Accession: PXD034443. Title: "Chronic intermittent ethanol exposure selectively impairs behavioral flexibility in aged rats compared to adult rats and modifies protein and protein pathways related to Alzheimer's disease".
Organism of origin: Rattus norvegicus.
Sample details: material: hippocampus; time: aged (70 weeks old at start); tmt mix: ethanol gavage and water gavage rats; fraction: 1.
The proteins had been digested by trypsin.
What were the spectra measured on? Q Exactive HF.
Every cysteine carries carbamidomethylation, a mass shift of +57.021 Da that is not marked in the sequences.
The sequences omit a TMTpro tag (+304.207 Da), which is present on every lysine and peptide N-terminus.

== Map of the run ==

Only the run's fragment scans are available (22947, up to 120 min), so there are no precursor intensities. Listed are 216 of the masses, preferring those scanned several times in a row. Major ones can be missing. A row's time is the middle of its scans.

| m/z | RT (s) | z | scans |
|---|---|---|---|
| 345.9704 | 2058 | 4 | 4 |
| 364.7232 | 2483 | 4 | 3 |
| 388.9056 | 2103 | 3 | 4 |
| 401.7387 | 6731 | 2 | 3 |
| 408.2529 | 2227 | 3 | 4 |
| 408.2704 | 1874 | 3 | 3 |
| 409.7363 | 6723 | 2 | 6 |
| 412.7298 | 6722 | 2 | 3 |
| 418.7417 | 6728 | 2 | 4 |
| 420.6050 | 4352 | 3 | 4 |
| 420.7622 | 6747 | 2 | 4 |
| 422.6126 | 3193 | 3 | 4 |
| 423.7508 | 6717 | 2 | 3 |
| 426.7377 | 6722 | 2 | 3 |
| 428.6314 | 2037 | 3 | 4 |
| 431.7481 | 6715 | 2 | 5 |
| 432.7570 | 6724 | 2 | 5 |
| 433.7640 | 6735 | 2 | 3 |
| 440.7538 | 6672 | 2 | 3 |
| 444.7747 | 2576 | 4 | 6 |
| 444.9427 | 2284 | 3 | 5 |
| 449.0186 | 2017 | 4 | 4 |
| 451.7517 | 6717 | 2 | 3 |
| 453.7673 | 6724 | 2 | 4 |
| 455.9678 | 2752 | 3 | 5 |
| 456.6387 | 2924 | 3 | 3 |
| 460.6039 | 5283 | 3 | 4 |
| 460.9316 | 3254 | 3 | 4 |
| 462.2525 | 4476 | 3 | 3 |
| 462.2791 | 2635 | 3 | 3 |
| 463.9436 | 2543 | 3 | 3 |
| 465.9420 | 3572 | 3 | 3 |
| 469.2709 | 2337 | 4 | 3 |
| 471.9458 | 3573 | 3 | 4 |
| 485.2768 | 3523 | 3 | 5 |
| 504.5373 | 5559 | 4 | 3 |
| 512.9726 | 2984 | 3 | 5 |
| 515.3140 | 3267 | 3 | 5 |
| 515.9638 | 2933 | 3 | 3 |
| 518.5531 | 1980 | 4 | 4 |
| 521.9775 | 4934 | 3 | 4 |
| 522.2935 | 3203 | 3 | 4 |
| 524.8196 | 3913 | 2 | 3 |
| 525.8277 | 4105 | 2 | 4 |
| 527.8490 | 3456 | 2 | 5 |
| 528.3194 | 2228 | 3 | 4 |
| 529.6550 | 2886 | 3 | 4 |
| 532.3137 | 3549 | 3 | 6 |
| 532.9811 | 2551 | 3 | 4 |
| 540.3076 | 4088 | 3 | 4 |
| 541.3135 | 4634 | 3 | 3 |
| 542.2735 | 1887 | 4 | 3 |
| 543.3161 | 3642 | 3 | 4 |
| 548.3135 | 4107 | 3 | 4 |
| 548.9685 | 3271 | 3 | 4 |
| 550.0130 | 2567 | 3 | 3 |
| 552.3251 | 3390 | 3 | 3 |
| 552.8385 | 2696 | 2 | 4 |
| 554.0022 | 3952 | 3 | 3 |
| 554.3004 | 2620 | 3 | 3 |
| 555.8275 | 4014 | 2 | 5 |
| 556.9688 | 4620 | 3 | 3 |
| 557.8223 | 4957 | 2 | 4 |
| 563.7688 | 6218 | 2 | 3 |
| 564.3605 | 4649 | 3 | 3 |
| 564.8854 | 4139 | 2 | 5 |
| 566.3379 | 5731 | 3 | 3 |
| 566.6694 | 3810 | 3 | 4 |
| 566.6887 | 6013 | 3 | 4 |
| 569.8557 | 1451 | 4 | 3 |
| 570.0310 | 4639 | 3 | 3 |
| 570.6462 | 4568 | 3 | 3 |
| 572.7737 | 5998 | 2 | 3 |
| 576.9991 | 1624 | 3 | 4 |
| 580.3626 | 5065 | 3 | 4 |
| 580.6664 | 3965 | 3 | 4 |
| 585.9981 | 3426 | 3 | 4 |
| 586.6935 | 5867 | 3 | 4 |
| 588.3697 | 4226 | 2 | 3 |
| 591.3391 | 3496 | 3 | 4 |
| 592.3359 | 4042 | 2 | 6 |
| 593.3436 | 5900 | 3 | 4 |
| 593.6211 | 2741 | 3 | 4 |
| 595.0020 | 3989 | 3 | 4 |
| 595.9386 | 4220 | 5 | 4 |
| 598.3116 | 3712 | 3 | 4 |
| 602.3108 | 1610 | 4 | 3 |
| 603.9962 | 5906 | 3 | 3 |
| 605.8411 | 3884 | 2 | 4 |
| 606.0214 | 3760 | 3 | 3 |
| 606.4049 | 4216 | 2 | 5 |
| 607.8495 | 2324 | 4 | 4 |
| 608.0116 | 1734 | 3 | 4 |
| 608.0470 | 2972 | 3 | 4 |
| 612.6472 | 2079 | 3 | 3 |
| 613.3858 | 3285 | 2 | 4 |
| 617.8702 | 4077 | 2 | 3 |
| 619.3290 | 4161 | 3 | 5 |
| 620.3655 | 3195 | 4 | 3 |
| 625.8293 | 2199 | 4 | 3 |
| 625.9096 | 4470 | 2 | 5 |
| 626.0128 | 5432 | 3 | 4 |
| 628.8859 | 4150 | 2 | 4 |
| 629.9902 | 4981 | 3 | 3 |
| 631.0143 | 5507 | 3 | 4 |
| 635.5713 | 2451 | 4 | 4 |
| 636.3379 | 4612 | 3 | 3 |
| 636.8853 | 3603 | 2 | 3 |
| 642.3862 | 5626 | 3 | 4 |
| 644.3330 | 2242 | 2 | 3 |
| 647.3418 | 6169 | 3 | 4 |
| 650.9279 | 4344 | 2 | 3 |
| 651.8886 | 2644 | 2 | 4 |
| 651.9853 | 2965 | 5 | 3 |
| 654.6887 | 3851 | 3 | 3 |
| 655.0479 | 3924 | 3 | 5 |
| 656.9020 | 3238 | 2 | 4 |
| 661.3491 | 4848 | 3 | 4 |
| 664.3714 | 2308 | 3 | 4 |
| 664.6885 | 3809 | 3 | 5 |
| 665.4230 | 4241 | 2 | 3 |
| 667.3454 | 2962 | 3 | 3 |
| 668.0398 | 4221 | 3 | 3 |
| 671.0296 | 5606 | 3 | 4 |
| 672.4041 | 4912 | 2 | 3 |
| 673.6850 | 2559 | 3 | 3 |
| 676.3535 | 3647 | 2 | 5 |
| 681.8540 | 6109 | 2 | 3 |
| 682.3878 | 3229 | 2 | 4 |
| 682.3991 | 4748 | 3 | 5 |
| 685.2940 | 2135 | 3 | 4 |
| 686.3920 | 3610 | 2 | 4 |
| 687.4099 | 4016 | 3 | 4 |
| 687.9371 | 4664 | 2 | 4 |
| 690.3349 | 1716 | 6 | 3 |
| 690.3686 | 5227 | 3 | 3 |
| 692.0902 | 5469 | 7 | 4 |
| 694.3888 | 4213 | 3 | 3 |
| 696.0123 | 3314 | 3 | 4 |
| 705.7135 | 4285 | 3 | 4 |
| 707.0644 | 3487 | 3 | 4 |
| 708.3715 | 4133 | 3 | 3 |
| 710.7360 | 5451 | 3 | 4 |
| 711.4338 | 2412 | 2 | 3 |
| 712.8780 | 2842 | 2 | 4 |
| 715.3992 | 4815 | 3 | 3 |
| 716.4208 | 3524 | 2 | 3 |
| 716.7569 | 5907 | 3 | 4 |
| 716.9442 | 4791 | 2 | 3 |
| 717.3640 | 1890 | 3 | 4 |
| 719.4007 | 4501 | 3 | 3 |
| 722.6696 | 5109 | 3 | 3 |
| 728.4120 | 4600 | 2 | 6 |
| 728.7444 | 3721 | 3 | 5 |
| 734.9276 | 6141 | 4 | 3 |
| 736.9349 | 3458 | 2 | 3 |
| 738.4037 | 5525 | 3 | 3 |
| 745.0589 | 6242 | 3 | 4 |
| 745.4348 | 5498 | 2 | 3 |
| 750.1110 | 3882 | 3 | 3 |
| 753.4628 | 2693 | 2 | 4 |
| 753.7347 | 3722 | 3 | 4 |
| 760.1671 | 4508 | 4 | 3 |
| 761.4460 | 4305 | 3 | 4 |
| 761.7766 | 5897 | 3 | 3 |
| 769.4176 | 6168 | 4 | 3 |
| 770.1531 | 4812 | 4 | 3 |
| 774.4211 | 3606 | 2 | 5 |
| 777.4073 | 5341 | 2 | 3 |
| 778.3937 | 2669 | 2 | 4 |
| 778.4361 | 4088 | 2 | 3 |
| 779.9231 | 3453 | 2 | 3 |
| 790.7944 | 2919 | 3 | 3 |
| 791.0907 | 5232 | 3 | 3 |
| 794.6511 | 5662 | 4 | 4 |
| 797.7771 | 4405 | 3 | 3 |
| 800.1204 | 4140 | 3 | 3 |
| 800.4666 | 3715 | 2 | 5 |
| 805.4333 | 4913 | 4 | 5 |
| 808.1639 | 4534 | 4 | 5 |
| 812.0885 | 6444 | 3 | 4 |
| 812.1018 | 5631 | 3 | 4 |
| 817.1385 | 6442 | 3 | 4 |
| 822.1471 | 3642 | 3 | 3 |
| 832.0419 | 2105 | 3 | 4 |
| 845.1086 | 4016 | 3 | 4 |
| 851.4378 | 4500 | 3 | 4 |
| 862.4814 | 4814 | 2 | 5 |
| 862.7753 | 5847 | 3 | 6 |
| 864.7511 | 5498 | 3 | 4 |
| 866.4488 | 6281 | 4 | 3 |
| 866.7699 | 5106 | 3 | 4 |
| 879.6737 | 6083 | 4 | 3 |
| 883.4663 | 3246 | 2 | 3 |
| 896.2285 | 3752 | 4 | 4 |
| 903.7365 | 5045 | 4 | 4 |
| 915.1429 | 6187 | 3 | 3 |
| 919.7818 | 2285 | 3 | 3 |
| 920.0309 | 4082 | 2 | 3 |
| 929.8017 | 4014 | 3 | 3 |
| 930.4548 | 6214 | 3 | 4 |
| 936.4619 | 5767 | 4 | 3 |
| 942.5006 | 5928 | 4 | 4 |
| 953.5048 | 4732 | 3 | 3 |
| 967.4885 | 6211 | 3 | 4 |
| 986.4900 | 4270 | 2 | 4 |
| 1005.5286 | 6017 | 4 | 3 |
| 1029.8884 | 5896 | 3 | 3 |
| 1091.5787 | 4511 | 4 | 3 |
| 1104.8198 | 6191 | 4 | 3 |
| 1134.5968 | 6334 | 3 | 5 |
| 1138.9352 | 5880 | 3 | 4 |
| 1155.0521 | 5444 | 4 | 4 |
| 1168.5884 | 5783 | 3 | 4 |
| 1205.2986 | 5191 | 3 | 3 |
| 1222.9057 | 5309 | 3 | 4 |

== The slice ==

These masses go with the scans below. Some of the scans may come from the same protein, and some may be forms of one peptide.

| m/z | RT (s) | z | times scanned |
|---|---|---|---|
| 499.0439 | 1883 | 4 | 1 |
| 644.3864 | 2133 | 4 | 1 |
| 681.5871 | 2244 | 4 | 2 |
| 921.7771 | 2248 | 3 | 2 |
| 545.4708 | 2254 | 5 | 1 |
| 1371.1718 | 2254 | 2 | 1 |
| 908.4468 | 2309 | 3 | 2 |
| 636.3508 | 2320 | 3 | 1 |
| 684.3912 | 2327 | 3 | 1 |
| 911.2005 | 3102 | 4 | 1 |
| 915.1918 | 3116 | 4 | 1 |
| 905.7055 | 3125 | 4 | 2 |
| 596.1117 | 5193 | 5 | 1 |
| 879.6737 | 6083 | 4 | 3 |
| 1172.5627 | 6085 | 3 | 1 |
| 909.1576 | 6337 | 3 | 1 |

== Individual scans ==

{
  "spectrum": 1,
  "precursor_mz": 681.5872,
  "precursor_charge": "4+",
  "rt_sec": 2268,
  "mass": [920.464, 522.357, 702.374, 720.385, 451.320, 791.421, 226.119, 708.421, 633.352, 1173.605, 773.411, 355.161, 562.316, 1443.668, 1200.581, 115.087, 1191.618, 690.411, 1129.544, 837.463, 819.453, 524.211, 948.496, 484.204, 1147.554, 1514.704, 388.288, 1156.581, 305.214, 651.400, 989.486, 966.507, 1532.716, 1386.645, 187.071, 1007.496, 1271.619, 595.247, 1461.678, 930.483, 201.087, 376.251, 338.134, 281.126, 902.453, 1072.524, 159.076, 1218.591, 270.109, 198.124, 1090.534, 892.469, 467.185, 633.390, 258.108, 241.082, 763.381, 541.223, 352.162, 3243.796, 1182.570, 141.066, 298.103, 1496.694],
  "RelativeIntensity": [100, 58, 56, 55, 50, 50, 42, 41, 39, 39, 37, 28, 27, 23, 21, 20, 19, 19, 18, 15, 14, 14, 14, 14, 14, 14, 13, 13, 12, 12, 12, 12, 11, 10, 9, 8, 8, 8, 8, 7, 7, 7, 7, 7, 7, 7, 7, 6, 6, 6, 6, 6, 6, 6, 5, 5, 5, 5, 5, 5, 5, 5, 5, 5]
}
Leading candidate: AGEASAEST[Dehydrated]GAADGAPQEEGEAK
Posterior probability: 0.85
Could also be: AGEASAES[Dehydrated]TGAADGAPQEEGEAK (confidence 0.05)
The peaks do not settle the modification site.
Labelled peaks (best match):
920.464 → b7
522.357 → y2
702.374 → b5-H2O
720.385 → b5
451.320 → y1
791.421 → b6
226.119 → int(PQ)
708.421 → y4
633.352 → b4
1173.605 → y8-H2O
773.411 → b6-H2O
355.161 → int(PQE)
562.316 → b3
1443.668 → b14-H2O
1200.581 → b11-H2O
1191.618 → y8
690.411 → y4-H2O
1129.544 → b10-H2O
837.463 → y5
819.453 → y5-H2O
948.496 → y6-H2O
484.204 → int(PQEE)
1147.554 → b10
1514.704 → b15-H2O
305.214 → intact tag
651.400 → y3
989.486 → b8-H2O
966.507 → y6
1532.716 → b15
1386.645 → b13-H2O
187.071 → int(GE)
1007.496 → b8
1271.619 → b12-H2O
1461.678 → b14
201.087 → int(EA)
376.251 → b1
1072.524 → b9-H2O
159.076 → int(AS)
1218.591 → b11
198.124 → int(PQ-CO)
1090.534 → b9
892.469 → a7
633.390 → y3-H2O
258.108 → int(QE)
541.223 → int(PQEEG)
141.066 → int(T[Dehydrated]G)

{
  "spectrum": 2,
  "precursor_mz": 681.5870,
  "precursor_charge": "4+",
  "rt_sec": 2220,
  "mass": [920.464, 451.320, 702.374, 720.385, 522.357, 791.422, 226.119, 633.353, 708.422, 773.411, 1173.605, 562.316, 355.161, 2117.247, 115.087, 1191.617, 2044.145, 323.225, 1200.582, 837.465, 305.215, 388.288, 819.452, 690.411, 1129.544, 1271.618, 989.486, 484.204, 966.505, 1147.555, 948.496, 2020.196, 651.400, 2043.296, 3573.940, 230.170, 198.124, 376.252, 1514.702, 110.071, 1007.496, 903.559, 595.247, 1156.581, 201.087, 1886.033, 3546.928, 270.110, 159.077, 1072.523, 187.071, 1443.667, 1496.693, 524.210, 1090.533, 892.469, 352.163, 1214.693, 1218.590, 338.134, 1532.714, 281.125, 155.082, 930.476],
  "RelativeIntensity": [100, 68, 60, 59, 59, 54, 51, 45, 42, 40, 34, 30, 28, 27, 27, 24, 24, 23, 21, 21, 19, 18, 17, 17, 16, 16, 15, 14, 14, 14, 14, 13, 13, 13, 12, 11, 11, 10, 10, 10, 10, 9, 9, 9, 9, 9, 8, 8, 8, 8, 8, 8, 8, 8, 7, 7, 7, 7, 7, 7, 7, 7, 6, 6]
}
Same precursor as scan 1. The peaks in common include scan 1's b15, y1, y2, y3, y4, y5, y6 and y8.
Leading candidate: AGEASAEST[Dehydrated]GAADGAPQEEGEAK
Posterior probability: 0.85
Could also be: AGEASAES[Dehydrated]TGAADGAPQEEGEAK (confidence 0.05)
The peaks do not settle the modification site.
Labelled peaks (best match):
920.464 → b7
451.320 → y1
702.374 → b5-H2O
720.385 → b5
522.357 → y2
791.422 → b6
226.119 → int(PQ)
633.353 → b4
708.422 → y4
773.411 → b6-H2O
1173.605 → y8-H2O
562.316 → b3
355.161 → int(PQE)
1191.617 → y8
1200.582 → b11-H2O
837.465 → y5
305.215 → intact tag
819.452 → y5-H2O
690.411 → y4-H2O
1129.544 → b10-H2O
1271.618 → b12-H2O
989.486 → b8-H2O
484.204 → int(PQEE)
966.505 → y6
1147.555 → b10
948.496 → y6-H2O
651.400 → y3
198.124 → int(PQ-CO)
376.252 → b1
1514.702 → b15-H2O
1007.496 → b8
201.087 → int(EA)
159.077 → int(AS)
1072.523 → b9-H2O
187.071 → int(GE)
1443.667 → b14-H2O
1090.533 → b9
892.469 → a7
1218.590 → b11
1532.714 → b15

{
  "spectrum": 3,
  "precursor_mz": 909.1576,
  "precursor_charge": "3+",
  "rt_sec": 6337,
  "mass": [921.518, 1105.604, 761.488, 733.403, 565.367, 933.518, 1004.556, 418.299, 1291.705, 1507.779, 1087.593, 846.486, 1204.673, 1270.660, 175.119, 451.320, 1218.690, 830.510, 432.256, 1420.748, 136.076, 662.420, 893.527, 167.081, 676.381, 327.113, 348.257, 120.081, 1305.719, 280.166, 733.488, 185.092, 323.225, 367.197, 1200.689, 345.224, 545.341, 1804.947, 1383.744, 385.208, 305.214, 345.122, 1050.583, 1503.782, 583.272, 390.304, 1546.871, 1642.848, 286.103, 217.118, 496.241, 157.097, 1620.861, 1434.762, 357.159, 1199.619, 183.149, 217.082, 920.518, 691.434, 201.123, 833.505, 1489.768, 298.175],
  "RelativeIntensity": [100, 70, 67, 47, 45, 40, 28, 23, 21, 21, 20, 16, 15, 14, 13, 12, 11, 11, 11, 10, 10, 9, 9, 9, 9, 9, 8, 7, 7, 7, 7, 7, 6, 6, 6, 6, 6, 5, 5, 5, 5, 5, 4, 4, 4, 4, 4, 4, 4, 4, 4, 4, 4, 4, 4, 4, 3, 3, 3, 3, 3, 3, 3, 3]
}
Leading candidate: IFPVCPSLSESVTASLGMLSAVR
Posterior probability: 0.99
Labelled peaks:
921.518 → b5
1105.604 → b7
761.488 → b4
733.403 → y7
565.367 → b2
933.518 → y9
1004.556 → y10
418.299 → b1
1291.705 → y13
1507.779 → y15
1087.593 → b7-H2O
846.486 → y8
1204.673 → y12
175.119 → y1
1218.690 → b8
432.256 → y4
1420.748 → y14
662.420 → b3
893.527 → a5
167.081 → int(PS-H2O)
676.381 → y6
327.113 → int(CPS-H2O)
120.081 → imm(F)
1305.719 → b9
280.166 → int(PSL-H2O)
733.488 → a4
185.092 → int(PS)
345.224 → y3
545.341 → y5
1804.947 → y18
385.208 → int(PSLS)
305.214 → intact tag
345.122 → int(CPS)
1503.782 → b11-H2O
390.304 → a1
157.097 → int(PS-CO)
1620.861 → b12
1434.762 → b10
357.159 → int(PVC)
217.082 → int(SE)
201.123 → int(SL)
1489.768 → y15-H2O
298.175 → int(PSL)

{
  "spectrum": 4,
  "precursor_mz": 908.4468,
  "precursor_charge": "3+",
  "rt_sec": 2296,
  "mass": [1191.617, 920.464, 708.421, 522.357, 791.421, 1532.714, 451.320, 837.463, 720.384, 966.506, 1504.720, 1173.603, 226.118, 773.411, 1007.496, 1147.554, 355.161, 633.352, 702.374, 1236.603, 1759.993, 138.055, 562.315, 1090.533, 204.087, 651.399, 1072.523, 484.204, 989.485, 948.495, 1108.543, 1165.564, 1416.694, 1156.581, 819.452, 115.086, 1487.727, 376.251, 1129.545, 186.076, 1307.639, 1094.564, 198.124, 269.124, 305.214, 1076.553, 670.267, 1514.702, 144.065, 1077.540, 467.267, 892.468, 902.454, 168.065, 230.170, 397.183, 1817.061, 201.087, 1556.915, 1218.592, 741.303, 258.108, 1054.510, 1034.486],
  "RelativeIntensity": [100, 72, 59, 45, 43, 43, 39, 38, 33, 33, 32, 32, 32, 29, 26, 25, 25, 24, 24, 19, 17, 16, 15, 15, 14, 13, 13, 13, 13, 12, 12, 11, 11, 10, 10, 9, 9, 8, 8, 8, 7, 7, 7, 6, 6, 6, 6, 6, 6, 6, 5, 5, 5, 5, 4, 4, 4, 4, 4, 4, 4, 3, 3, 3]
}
Same neutral mass as scan 2, at another charge. A modification may sit on another residue here, which would move the fragments between the two sites. The peaks in common include scan 2's b15, y1, y2, y3, y4, y5, y6 and y8.
Leading candidate: AGEASAESTGAAD[Dehydrated]GAPQEEGEAK
Posterior probability: 0.85
Labelled peaks:
1191.617 → y8
920.464 → b7
708.421 → y4
522.357 → y2
791.421 → b6
1532.714 → b15
451.320 → y1
837.463 → y5
720.384 → b5
966.506 → y6
1504.720 → a15
1173.603 → y8-H2O
226.118 → int(PQ)
773.411 → b6-H2O
1007.496 → b8
1147.554 → b10-H2O
355.161 → int(PQE)
633.352 → b4
702.374 → b5-H2O
1236.603 → b11
562.315 → b3
1090.533 → b9-H2O
651.399 → y3
484.204 → int(PQEE)
989.485 → b8-H2O
948.495 → y6-H2O
1108.543 → b9
1165.564 → b10
1416.694 → y11
819.452 → y5-H2O
1487.727 → y12
376.251 → b1
1307.639 → b12
1094.564 → y7
198.124 → int(PQ-CO)
305.214 → intact tag
1076.553 → y7-H2O
670.267 → int(PQEEGE)
1514.702 → b15-H2O
1077.540 → y7-NH3
892.468 → a7
201.087 → int(EA)
1218.592 → b11-H2O
258.108 → int(QE)

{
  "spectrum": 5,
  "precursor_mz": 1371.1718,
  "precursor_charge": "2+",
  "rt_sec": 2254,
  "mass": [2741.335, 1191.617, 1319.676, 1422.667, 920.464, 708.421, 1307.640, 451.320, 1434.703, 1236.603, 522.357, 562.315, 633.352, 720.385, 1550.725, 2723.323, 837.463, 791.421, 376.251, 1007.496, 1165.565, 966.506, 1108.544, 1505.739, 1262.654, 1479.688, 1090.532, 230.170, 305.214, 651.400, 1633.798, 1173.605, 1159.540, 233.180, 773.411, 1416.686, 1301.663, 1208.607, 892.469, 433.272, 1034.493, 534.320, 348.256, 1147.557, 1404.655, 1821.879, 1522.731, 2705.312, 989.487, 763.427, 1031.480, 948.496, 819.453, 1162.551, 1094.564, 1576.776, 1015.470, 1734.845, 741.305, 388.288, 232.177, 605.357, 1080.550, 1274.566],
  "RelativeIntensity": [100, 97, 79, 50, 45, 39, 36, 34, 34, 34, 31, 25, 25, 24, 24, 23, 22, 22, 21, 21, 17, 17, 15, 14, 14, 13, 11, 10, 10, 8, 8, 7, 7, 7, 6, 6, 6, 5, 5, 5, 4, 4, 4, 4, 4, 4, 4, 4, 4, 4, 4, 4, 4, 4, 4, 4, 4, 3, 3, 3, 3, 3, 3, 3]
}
Against scan 1, the neutral mass is about 18.01 Da heavier. The peaks in common include that scan's b8, y1, y2, y3, y4, y5, y6 and y8. Shifted by that mass: that scan's b9 to 1108.544, b10 to 1165.565, b11 to 1236.603, b14 to 1479.688, b15 to 1550.725.
Leading candidate: AGEASAESTGAADGAPQEEGEAK
Posterior probability: 0.99
Labelled peaks:
2741.335 → precursor
1191.617 → y8
1319.676 → y10
1422.667 → b13
920.464 → b7
708.421 → y4
1307.640 → b12
451.320 → y1
1434.703 → y11
1236.603 → b11
522.357 → y2
562.315 → b3
633.352 → b4
720.385 → b5
1550.725 → b15
837.463 → y5
791.421 → b6
376.251 → b1
1007.496 → b8
1165.565 → b10
966.506 → y6
1108.544 → b9
1505.739 → y12
1262.654 → y9
1479.688 → b14
305.214 → intact tag
651.400 → y3
1633.798 → y14
1173.605 → y8-H2O
773.411 → b6-H2O
1416.686 → y11-H2O
1301.663 → y10-H2O
1208.607 → a11
892.469 → a7
433.272 → b2
534.320 → a3
348.256 → a1
1147.557 → b10-H2O
1404.655 → b13-H2O
1821.879 → y16
1522.731 → a15
989.487 → b8-H2O
763.427 → a6
948.496 → y6-H2O
819.453 → y5-H2O
1094.564 → y7
1576.776 → y13
1734.845 → y15
605.357 → a4
1080.550 → a9

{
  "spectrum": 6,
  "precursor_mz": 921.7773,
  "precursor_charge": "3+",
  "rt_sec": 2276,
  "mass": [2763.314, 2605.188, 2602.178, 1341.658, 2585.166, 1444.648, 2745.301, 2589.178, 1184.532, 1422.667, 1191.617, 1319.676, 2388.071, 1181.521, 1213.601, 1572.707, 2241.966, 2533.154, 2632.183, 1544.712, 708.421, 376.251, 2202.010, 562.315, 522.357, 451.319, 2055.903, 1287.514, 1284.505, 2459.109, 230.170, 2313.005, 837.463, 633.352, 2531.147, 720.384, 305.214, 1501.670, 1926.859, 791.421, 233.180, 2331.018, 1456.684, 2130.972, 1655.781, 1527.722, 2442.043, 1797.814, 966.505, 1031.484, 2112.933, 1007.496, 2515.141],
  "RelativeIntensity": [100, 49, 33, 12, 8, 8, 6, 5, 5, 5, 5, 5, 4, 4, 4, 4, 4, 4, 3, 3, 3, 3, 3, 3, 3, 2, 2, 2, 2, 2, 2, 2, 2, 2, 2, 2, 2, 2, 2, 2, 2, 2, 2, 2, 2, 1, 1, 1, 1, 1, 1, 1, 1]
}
Relative to scan 5, this peptide measures about 21.98 Da heavier. Shared peaks include scan 5's b8, y1, y2, y4, y5, y6, y8 and y10. Shifted by that mass: that scan's b13 to 1444.648, b14 to 1501.670, b15 to 1572.707, y11 to 1456.684, y12 to 1527.722.
Leading candidate: AGEASAESTGAADGAPQEEGEAK with a sodium ion in place of a proton (+21.982 Da); the site is not settled
Posterior probability: 0.90
Labelled peaks:
2763.314 → precursor
1444.648 → b13
1191.617 → y8
1319.676 → y10
2388.071 → y22
1572.707 → b15
2241.966 → b21
1544.712 → a15
708.421 → y4
376.251 → b1
2202.010 → y20
562.315 → b3
522.357 → y2
451.319 → y1
2055.903 → b19
2313.005 → b22
837.463 → y5
633.352 → b4
720.384 → b5
305.214 → intact tag
1501.670 → b14
1926.859 → b18
791.421 → b6
1456.684 → y11
2130.972 → y19
1655.781 → y14
1527.722 → y12
1797.814 → b17
966.505 → y6
2112.933 → b20
1007.496 → b8

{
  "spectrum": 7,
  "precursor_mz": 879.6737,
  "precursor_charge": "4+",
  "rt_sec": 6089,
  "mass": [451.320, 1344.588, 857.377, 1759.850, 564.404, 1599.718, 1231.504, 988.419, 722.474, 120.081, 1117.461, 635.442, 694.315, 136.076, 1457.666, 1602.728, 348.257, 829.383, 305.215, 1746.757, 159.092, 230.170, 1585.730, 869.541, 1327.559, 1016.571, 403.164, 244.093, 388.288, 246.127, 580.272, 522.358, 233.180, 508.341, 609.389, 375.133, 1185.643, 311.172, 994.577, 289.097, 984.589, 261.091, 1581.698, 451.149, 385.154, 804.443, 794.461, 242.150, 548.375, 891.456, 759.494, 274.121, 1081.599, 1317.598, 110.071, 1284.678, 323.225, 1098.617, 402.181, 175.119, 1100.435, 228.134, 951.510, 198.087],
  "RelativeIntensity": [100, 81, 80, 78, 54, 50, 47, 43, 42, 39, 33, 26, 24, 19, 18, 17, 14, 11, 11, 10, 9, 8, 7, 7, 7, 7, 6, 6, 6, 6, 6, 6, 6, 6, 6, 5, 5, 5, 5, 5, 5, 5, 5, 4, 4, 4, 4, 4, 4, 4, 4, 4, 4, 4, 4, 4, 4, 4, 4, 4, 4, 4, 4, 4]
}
Leading candidate: CDNYMENLLQCIEASGGASDGGFSAIK
Posterior probability: 0.99
Labelled peaks:
451.320 → y1
1344.588 → b8
857.377 → b4
564.404 → y2
1231.504 → b7
988.419 → b5
722.474 → y4
120.081 → imm(F)
1117.461 → b6
635.442 → y3
694.315 → b3
136.076 → imm(Y)
1457.666 → b9
829.383 → a4
305.215 → intact tag
1585.730 → b10
869.541 → y5
1327.559 → b8-NH3
403.164 → int(CIE)
244.093 → int(EN)
246.127 → int(CI-CO)
580.272 → b2
375.133 → int(MEN)
1185.643 → y9
289.097 → int(QC)
261.091 → int(ME)
385.154 → int(CIE-H2O)
242.150 → int(LQ)
274.121 → int(CI)
1098.617 → y8
402.181 → int(LQC)
1100.435 → b6-NH3
228.134 → int(NL)

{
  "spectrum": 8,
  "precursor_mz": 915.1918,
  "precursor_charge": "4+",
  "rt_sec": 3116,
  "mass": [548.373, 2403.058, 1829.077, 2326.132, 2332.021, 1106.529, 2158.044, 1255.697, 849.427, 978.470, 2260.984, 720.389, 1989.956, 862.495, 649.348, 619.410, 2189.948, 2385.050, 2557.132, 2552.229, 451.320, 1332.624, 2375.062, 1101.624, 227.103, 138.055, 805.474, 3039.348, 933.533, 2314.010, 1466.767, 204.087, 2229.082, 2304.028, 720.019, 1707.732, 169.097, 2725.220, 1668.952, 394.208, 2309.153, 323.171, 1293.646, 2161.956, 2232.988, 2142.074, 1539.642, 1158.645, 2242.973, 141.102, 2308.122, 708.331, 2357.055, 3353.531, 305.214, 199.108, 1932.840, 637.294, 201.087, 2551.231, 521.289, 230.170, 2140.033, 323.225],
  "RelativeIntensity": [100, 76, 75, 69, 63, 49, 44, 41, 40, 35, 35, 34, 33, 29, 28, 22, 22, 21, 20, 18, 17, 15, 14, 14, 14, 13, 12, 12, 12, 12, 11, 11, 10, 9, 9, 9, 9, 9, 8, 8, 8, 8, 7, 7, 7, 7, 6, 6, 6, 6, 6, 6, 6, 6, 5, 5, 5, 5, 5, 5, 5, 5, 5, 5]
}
Leading candidate: SEGAAEEQPEPAPAPEQEAAAPGPAAGGEAPK and a calcium ion in place of two protons (+37.947 Da), position not fixed by the fragments
Posterior probability: 0.90
Labelled peaks:
548.373 → y2
2403.058 → b21
2326.132 → y22
2332.021 → b20
1106.529 → b8
2158.044 → y20
1255.697 → y11
849.427 → b6
978.470 → b7
2260.984 → b19
720.389 → b5
1989.956 → y18
862.495 → y6
649.348 → b4
619.410 → y3
2189.948 → b18
2385.050 → b21-H2O
2557.132 → b23
2552.229 → y24
451.320 → y1
1332.624 → b10
2375.062 → a21
1101.624 → y9
227.103 → int(PE)
805.474 → y5
3039.348 → b29
933.533 → y7
2314.010 → b20-H2O
2229.082 → y21
2304.028 → a20
169.097 → int(PA)
2725.220 → b25
394.208 → int(PGPAA)
323.171 → int(APGP)
2161.956 → a18
2232.988 → a19
1158.645 → y10
2242.973 → b19-H2O
141.102 → int(PA-CO)
2308.122 → y22-H2O
305.214 → intact tag
199.108 → int(PE-CO)
1932.840 → b16
201.087 → int(AE)
521.289 → b2
2140.033 → y20-H2O

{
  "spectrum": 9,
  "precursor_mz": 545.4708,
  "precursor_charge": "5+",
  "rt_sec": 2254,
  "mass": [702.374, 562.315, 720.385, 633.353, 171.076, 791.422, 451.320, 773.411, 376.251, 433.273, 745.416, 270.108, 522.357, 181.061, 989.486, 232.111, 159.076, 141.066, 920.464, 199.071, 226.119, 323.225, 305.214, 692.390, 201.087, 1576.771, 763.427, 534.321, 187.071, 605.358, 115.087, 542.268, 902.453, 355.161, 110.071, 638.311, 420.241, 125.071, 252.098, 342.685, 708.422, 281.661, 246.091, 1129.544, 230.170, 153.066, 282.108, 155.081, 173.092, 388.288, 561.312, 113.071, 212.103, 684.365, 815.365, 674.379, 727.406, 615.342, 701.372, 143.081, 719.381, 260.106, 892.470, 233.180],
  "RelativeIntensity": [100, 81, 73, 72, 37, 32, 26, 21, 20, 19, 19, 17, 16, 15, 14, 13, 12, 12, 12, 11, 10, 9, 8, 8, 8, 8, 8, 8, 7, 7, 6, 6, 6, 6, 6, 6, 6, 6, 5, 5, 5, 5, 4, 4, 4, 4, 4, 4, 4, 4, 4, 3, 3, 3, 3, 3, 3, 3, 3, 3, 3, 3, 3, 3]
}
Leading candidate: AGEASAES[Dehydrated]TGAADGAPQEEGEAK
Posterior probability: 0.45
Could also be: AGEASAE[Dehydrated]STGAADGAPQEEGEAK (confidence 0.20); AGEASAEST[Dehydrated]GAADGAPQEEGEAK (confidence 0.20)
The peaks do not settle the modification site.
Labelled peaks (best match):
702.374 → b5-H2O
562.315 → b3
720.385 → b5
633.353 → b4
171.076 → int(S[Dehydrated]T)
791.422 → b6
451.320 → y1
773.411 → b6-H2O
376.251 → b1
433.273 → b2
270.108 → int(AES[Dehydrated])
522.357 → y2
181.061 → int(ES[Dehydrated]-H2O)
989.486 → b8
159.076 → int(AS)
141.066 → int(AS-H2O)
920.464 → b7
199.071 → int(ES[Dehydrated])
226.119 → int(PQ)
305.214 → intact tag
692.390 → a5
201.087 → int(EA)
1576.771 → y13
763.427 → a6
534.321 → a3
187.071 → int(GE)
605.358 → a4
115.087 → int(AA-CO)
355.161 → int(PQE)
252.098 → int(AES[Dehydrated]-H2O)
708.422 → y4
1129.544 → b10-H2O
153.066 → int(S[Dehydrated]T-H2O)
173.092 → int(EA-CO)
615.342 → b4-H2O
143.081 → int(AA)
892.470 → a7

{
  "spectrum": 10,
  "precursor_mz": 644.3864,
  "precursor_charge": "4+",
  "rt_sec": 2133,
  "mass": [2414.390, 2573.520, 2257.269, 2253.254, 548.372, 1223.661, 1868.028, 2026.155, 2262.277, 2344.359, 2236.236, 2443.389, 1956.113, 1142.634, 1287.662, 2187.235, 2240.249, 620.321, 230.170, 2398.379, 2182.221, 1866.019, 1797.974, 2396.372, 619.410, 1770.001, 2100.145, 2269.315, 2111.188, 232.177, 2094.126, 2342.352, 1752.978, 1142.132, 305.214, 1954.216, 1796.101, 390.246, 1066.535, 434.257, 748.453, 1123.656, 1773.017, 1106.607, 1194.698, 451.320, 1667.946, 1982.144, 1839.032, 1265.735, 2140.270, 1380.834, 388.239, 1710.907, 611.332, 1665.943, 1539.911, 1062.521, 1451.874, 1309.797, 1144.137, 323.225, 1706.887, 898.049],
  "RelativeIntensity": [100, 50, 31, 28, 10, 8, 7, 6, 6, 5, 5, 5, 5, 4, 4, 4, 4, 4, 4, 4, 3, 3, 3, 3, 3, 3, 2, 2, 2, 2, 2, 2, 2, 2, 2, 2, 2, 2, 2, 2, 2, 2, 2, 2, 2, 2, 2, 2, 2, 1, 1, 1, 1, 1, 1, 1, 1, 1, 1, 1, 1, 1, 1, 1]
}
Leading candidate: EADKAAAKEEAPK
Posterior probability: 0.90
Labelled peaks:
548.372 → y2
1956.113 → b10
620.321 → b3
619.410 → y3
305.214 → intact tag
434.257 → b1
748.453 → y4
1123.656 → b5
1194.698 → b6
451.320 → y1
1265.735 → b7
1380.834 → y7
1451.874 → y8
1309.797 → y6

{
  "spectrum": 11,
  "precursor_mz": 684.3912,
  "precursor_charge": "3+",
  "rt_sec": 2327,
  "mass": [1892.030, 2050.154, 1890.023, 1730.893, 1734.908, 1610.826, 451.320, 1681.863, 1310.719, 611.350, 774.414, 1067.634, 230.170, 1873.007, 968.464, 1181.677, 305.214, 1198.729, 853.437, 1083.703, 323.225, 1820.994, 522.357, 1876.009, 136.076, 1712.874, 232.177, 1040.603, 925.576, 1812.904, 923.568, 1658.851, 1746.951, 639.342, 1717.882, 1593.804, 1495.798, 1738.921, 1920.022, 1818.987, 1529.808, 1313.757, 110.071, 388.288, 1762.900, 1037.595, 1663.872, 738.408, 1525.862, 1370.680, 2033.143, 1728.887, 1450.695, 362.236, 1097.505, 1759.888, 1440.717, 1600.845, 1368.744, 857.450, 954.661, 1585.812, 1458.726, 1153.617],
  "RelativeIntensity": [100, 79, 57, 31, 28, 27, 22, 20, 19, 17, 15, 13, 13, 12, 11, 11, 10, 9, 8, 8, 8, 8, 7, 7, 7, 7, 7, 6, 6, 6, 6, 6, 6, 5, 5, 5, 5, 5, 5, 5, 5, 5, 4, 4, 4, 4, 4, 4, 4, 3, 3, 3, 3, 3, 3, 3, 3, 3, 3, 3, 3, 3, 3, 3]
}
Leading candidate: GYNVN[Deamidated]DEKAK
Posterior probability: 0.99
Labelled peaks:
451.320 → y1
611.350 → a3
968.464 → b6
305.214 → intact tag
1198.729 → y5
853.437 → b5
1083.703 → y4
522.357 → y2
136.076 → imm(Y)
639.342 → b3
1529.808 → b8
1313.757 → y6
738.408 → b4
362.236 → b1
1097.505 → b7
1600.845 → b9
954.661 → y3

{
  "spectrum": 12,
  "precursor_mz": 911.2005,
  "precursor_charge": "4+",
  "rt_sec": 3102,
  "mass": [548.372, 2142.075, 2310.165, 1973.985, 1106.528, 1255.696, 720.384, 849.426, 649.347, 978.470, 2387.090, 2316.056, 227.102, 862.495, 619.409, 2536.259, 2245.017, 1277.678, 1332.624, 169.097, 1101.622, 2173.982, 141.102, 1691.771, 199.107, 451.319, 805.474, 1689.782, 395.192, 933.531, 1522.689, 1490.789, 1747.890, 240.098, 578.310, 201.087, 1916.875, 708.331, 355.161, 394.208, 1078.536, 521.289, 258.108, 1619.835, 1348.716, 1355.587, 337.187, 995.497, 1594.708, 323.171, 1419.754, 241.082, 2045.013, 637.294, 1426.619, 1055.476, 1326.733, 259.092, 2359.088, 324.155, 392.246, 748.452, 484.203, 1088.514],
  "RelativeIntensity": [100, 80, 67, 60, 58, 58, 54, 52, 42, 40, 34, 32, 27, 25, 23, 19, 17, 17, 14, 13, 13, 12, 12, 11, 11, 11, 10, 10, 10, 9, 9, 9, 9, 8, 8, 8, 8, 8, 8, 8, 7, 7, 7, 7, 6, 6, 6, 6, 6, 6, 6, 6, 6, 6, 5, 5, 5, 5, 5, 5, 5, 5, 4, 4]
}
Compared with scan 8, the neutral mass is about 15.97 Da lighter. Shared peaks include that scan's y1, y2, y3, y5, y6, y7, y9 and y11. Shifted by that mass: that scan's b18 to 2173.982, b19 to 2245.017, b20 to 2316.056, b21 to 2387.090, y18 to 1973.985.
Leading candidate: SEGAAEEQPEPAPAPEQEAAAPGPAAGGEAPK with a sodium ion in place of a proton (+21.982 Da) (unlocalised)
Posterior probability: 0.90
Labelled peaks:
548.372 → y2
2142.075 → y20
2310.165 → y22
1973.985 → y18
1106.528 → b8
1255.696 → y11
720.384 → b5
849.426 → b6
649.347 → b4
978.470 → b7
2387.090 → b21
2316.056 → b20
227.102 → int(PE)
862.495 → y6
619.409 → y3
2536.259 → y24
2245.017 → b19
1332.624 → b10
169.097 → int(PA)
1101.622 → y9
2173.982 → b18
141.102 → int(PA-CO)
199.107 → int(PE-CO)
451.319 → y1
805.474 → y5
395.192 → int(PEPA)
933.531 → y7
1747.890 → y16
240.098 → int(EQ-H2O)
578.310 → b3
201.087 → int(AE)
355.161 → int(EQP)
394.208 → int(PGPAA)
1078.536 → a8
521.289 → b2
258.108 → int(EQ)
1619.835 → y15
337.187 → int(PAPA)
323.171 → int(APGP)
241.082 → int(EE-H2O)
2045.013 → y19
1326.733 → y12
259.092 → int(EE)
2359.088 → a21
324.155 → int(PEP)
392.246 → b1
748.452 → y4
484.203 → int(EEQP)
1088.514 → b8-H2O

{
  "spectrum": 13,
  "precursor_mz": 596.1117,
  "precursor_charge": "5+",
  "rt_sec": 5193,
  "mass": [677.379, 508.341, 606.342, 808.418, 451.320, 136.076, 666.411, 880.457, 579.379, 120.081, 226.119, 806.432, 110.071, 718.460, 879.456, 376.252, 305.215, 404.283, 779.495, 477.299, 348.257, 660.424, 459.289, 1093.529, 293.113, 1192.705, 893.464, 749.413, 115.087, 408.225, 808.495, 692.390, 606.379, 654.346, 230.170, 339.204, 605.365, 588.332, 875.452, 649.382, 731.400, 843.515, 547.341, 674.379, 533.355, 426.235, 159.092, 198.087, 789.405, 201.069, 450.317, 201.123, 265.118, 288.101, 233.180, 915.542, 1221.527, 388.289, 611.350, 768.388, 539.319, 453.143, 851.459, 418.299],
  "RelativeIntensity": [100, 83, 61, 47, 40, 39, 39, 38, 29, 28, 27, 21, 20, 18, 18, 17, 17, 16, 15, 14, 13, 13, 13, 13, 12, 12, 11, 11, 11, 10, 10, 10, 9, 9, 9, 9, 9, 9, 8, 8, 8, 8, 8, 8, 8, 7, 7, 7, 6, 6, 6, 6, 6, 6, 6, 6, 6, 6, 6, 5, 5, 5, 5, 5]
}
Leading candidate: ATEAMAPQLSLDNCYEVLSAGK
Posterior probability: 0.99
Labelled peaks:
677.379 → b4
508.341 → y2
606.342 → b3
808.418 → b5
451.320 → y1
136.076 → imm(Y)
666.411 → y4
579.379 → y3
226.119 → int(PQ)
879.456 → b6
376.252 → b1
305.215 → intact tag
779.495 → y5
477.299 → b2
348.257 → a1
459.289 → b2-H2O
293.113 → int(YE)
654.346 → int(PQLSLD)
339.204 → int(PQL)
588.332 → b3-H2O
649.382 → y4-NH3
426.235 → int(PQLS)
201.123 → int(LS)
265.118 → int(YE-CO)
539.319 → int(PQLSL)
453.143 → int(CYE)
851.459 → a6

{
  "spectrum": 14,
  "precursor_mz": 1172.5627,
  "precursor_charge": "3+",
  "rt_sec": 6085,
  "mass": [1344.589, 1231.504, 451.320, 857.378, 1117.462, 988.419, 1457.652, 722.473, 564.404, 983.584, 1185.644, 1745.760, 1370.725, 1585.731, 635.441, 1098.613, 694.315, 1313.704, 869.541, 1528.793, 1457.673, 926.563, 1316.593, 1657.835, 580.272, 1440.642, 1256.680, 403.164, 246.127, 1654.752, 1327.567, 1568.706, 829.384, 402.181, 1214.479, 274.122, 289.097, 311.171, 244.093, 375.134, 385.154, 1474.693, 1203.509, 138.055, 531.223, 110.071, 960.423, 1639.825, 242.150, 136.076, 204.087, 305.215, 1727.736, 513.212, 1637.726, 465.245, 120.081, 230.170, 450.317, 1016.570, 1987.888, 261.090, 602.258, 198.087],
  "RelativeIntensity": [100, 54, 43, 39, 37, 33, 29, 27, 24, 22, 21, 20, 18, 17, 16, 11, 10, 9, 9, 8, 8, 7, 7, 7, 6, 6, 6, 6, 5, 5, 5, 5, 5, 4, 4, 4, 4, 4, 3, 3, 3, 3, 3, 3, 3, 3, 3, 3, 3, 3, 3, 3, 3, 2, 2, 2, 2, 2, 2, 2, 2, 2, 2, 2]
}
Same neutral mass as scan 7, at another charge and at about the same time. The peaks in common include scan 7's b10, y1, y2, y3, y4, y5, y8 and y9.
Leading candidate: CDNYMENLLQCIEASGGASDGGFSAIK
Posterior probability: 0.99
Labelled peaks:
1344.589 → b8
1231.504 → b7
451.320 → y1
857.378 → b4
1117.462 → b6
988.419 → b5
722.473 → y4
564.404 → y2
983.584 → y7
1185.644 → y9
1745.760 → b11
1370.725 → y12
1585.731 → b10
635.441 → y3
1098.613 → y8
694.315 → b3
1313.704 → y11
869.541 → y5
1528.793 → y14
1457.673 → b9
926.563 → y6
1316.593 → a8
1657.835 → y15
580.272 → b2
1440.642 → b9-NH3
1256.680 → y10
403.164 → int(CIE)
246.127 → int(CI-CO)
1327.567 → b8-NH3
1568.706 → b10-NH3
829.384 → a4
402.181 → int(LQC)
1214.479 → b7-NH3
274.122 → int(CI)
289.097 → int(QC)
244.093 → int(EN)
375.134 → int(MEN)
385.154 → int(CIE-H2O)
1203.509 → a7
531.223 → int(QCIE)
960.423 → a5
1639.825 → y15-H2O
242.150 → int(LQ)
136.076 → imm(Y)
305.215 → intact tag
465.245 → b1
120.081 → imm(F)
1987.888 → b13
261.090 → int(ME)

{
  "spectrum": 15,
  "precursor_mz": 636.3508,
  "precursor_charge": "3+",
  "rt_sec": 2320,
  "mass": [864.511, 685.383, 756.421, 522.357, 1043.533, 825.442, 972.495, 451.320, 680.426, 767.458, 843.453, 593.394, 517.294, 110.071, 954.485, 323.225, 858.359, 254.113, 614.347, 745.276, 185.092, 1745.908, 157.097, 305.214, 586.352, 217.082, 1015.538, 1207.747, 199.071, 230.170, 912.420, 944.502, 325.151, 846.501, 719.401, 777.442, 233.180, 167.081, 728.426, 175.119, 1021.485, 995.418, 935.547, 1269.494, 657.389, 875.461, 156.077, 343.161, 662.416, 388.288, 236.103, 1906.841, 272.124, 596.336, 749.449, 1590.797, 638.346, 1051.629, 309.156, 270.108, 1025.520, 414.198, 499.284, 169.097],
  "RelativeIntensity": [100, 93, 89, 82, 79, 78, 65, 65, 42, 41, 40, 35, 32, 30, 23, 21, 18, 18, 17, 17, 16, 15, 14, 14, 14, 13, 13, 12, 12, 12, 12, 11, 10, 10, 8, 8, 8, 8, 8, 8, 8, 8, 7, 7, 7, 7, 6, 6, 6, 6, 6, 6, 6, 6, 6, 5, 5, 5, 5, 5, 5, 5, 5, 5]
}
Leading candidate: ET[Dehydrated]PAASEAPSSAAK
Posterior probability: 0.60
Could also be: E[Dehydrated]TPAASEAPSSAAK (confidence 0.25)
The peaks do not settle the modification site.
Labelled peaks (best match):
864.511 → y6
685.383 → b4
756.421 → b5
522.357 → y2
1043.533 → b8
825.442 → b6-H2O
972.495 → b7
451.320 → y1
680.426 → y4
767.458 → y5
843.453 → b6
593.394 → y3
517.294 → b2
954.485 → b7-H2O
254.113 → int(PSS-H2O)
614.347 → b3
185.092 → int(PS)
157.097 → int(PS-CO)
305.214 → intact tag
586.352 → a3
217.082 → int(SE)
1015.538 → a8
199.071 → int(SE-H2O)
944.502 → a7
846.501 → y6-H2O
167.081 → int(PS-H2O)
728.426 → a5
935.547 → y7
657.389 → a4
343.161 → int(APSS)
662.416 → y4-H2O
272.124 → int(PSS)
596.336 → b3-H2O
749.449 → y5-H2O
638.346 → y11-H2O(2+)
1025.520 → b8-H2O
414.198 → int(PSSAA)
499.284 → b2-H2O
169.097 → int(PA)

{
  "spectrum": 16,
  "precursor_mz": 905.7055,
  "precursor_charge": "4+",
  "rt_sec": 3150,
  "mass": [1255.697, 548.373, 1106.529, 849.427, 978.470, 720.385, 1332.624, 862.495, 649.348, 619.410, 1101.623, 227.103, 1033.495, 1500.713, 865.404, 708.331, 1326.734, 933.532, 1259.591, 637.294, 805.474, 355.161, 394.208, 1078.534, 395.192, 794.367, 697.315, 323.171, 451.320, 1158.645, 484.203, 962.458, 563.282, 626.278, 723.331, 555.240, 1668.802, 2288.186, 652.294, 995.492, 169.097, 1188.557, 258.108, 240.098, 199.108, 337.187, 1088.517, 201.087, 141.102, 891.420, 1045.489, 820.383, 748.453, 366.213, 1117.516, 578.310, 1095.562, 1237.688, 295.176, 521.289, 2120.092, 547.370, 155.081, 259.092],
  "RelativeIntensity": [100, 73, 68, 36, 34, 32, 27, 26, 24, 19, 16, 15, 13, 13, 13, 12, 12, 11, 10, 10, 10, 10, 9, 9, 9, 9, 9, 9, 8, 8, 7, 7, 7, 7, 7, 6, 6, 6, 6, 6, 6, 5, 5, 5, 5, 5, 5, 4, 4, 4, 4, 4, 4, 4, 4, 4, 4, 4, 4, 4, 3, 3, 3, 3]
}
Compared with scan 12, the neutral mass is about 21.98 Da lighter. Recurring here: that scan's y3, y4, y5, y6, y7, y9, y11 and y12. Moved by the same mass: scan 12's y20 to 2120.092, y22 to 2288.186.
Leading candidate: SEGAAEEQPEPAPAPEQEAAAPGPAAGGEAPK
Posterior probability: 0.99
Labelled peaks:
1255.697 → y11
548.373 → y2
1106.529 → b8
849.427 → b6
978.470 → b7
720.385 → b5
1332.624 → b10
862.495 → y6
649.348 → b4
619.410 → y3
1101.623 → y9
227.103 → int(PE)
1500.713 → b12
1326.734 → y12
933.532 → y7
805.474 → y5
355.161 → int(EQP)
394.208 → int(PGPAA)
1078.534 → a8
395.192 → int(PEPA)
323.171 → int(APGP)
451.320 → y1
1158.645 → y10
484.203 → int(EEQP)
563.282 → int(PEPAPA)
626.278 → int(PEQEAA)
555.240 → int(PEQEA)
1668.802 → b14
2288.186 → y22
652.294 → int(PAPEQE)
169.097 → int(PA)
258.108 → int(EQ)
240.098 → int(EQ-H2O)
199.108 → int(PE-CO)
337.187 → int(PAPA)
1088.517 → b8-H2O
201.087 → int(AE)
141.102 → int(PA-CO)
748.453 → y4
366.213 → y4-NH3(2+)
578.310 → b3
1237.688 → y11-H2O
521.289 → b2
2120.092 → y20
155.081 → int(PG)
259.092 → int(EE)

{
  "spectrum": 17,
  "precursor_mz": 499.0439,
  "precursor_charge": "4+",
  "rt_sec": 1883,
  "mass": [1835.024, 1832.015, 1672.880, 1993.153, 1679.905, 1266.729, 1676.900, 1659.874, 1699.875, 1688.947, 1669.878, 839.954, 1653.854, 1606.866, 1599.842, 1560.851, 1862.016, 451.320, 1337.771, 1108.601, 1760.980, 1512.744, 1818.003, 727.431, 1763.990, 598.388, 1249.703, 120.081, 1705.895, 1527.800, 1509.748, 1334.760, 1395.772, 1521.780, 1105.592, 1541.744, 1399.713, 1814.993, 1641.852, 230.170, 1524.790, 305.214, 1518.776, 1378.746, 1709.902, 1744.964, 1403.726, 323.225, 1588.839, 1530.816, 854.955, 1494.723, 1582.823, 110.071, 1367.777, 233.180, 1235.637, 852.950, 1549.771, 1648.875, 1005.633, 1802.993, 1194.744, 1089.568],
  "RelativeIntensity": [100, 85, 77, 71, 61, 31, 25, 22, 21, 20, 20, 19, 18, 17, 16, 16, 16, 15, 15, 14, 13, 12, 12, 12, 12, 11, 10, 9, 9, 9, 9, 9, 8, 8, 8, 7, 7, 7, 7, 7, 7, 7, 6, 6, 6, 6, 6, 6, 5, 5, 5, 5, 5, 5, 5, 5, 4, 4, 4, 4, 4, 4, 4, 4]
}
Leading candidate: KEREDEFK
Posterior probability: 0.90
Labelled peaks:
1993.153 → precursor
1266.729 → b5
451.320 → y1
727.431 → y3
598.388 → y2
1249.703 → b5-NH3
120.081 → imm(F)
1395.772 → b6
305.214 → intact tag
1378.746 → b6-NH3
1367.777 → a6
1005.633 → b3-NH3

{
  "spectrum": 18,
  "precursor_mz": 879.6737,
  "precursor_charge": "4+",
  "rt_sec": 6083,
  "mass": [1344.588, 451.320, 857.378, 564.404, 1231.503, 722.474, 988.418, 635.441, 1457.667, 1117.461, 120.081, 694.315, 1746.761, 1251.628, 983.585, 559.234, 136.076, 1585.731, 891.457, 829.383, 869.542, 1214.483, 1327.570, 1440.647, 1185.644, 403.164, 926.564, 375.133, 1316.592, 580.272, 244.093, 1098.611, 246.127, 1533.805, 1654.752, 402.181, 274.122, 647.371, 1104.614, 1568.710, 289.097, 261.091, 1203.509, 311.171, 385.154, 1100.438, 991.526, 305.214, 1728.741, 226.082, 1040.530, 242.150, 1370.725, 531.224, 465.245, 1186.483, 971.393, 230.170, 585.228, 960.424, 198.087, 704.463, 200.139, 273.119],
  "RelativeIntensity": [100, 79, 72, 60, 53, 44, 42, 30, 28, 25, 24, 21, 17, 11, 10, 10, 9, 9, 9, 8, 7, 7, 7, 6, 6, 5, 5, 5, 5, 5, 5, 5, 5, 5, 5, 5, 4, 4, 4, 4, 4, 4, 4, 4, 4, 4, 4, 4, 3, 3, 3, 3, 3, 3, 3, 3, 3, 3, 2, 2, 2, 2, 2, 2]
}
Same precursor as scan 7 and at about the same time. Recurring here: that scan's b10, y1, y2, y3, y4, y5, y8 and y9.
Leading candidate: CDNYMENLLQCIEASGGASDGGFSAIK
Posterior probability: 0.99
Labelled peaks:
1344.588 → b8
451.320 → y1
857.378 → b4
564.404 → y2
1231.503 → b7
722.474 → y4
988.418 → b5
635.441 → y3
1457.667 → b9
1117.461 → b6
120.081 → imm(F)
694.315 → b3
983.585 → y7
136.076 → imm(Y)
1585.731 → b10
829.383 → a4
869.542 → y5
1214.483 → b7-NH3
1327.570 → b8-NH3
1440.647 → b9-NH3
1185.644 → y9
403.164 → int(CIE)
926.564 → y6
375.133 → int(MEN)
1316.592 → a8
580.272 → b2
244.093 → int(EN)
1098.611 → y8
246.127 → int(CI-CO)
402.181 → int(LQC)
274.122 → int(CI)
1568.710 → b10-NH3
289.097 → int(QC)
261.091 → int(ME)
1203.509 → a7
385.154 → int(CIE-H2O)
1100.438 → b6-NH3
305.214 → intact tag
1728.741 → b11-NH3
226.082 → int(EN-H2O)
242.150 → int(LQ)
1370.725 → y12
531.224 → int(QCIE)
465.245 → b1
971.393 → b5-NH3
960.424 → a5
704.463 → y4-H2O
273.119 → int(ASGG)

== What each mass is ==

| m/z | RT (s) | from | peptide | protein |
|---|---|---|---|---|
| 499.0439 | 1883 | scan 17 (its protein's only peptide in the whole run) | KEREDEFK | Mitochondrial fission regulator (Q7TP73) (rests on one peptide) |
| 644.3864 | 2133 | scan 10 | EADKAAAKEEAPK | Basp1 |
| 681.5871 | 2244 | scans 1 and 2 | AGEASAEST[Dehydrated]GAADGAPQEEGEAK (site uncertain) | Basp1 |
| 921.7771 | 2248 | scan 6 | AGEASAESTGAADGAPQEEGEAK, carrying a sodium ion in place of a proton (+21.982 Da) at an undetermined site | Basp1 |
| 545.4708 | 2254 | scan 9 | AGEASAES[Dehydrated]TGAADGAPQEEGEAK (site uncertain) | Basp1 |
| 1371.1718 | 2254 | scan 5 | AGEASAESTGAADGAPQEEGEAK | Basp1 |
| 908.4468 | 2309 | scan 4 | AGEASAESTGAAD[Dehydrated]GAPQEEGEAK | Basp1 |
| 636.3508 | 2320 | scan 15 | ET[Dehydrated]PAASEAPSSAAK (site uncertain) | Basp1 |
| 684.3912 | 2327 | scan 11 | GYNVN[Deamidated]DEKAK | Basp1 |
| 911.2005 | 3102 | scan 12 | SEGAAEEQPEPAPAPEQEAAAPGPAAGGEAPK with a sodium ion in place of a proton (+21.982 Da); the site is not settled | Basp1 |
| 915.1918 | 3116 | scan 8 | SEGAAEEQPEPAPAPEQEAAAPGPAAGGEAPK + a calcium ion in place of two protons (+37.947 Da) (site open) | Basp1 |
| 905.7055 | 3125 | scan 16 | SEGAAEEQPEPAPAPEQEAAAPGPAAGGEAPK | Basp1 |
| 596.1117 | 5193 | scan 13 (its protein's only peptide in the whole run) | ATEAMAPQLSLDNCYEVLSAGK | Kbtbd11 (rests on one peptide) |
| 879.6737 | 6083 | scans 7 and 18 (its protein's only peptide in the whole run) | CDNYMENLLQCIEASGGASDGGFSAIK | Prodh (rests on one peptide) |
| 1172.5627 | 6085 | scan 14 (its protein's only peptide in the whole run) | CDNYMENLLQCIEASGGASDGGFSAIK | Prodh (rests on one peptide) |
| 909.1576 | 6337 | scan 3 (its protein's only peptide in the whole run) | IFPVCPSLSESVTASLGMLSAVR | Fpgt (rests on one peptide) |

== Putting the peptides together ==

- Scans 1, 2, 4, 5, 6, 8, 9, 10, 11, 12, 15 and 16: 5 peptides of Brain acid soluble protein 1 (Basp1, Q05175). These scans cover residues 11-20, 73-85, 91-145 and 179-192 of its 220 residues.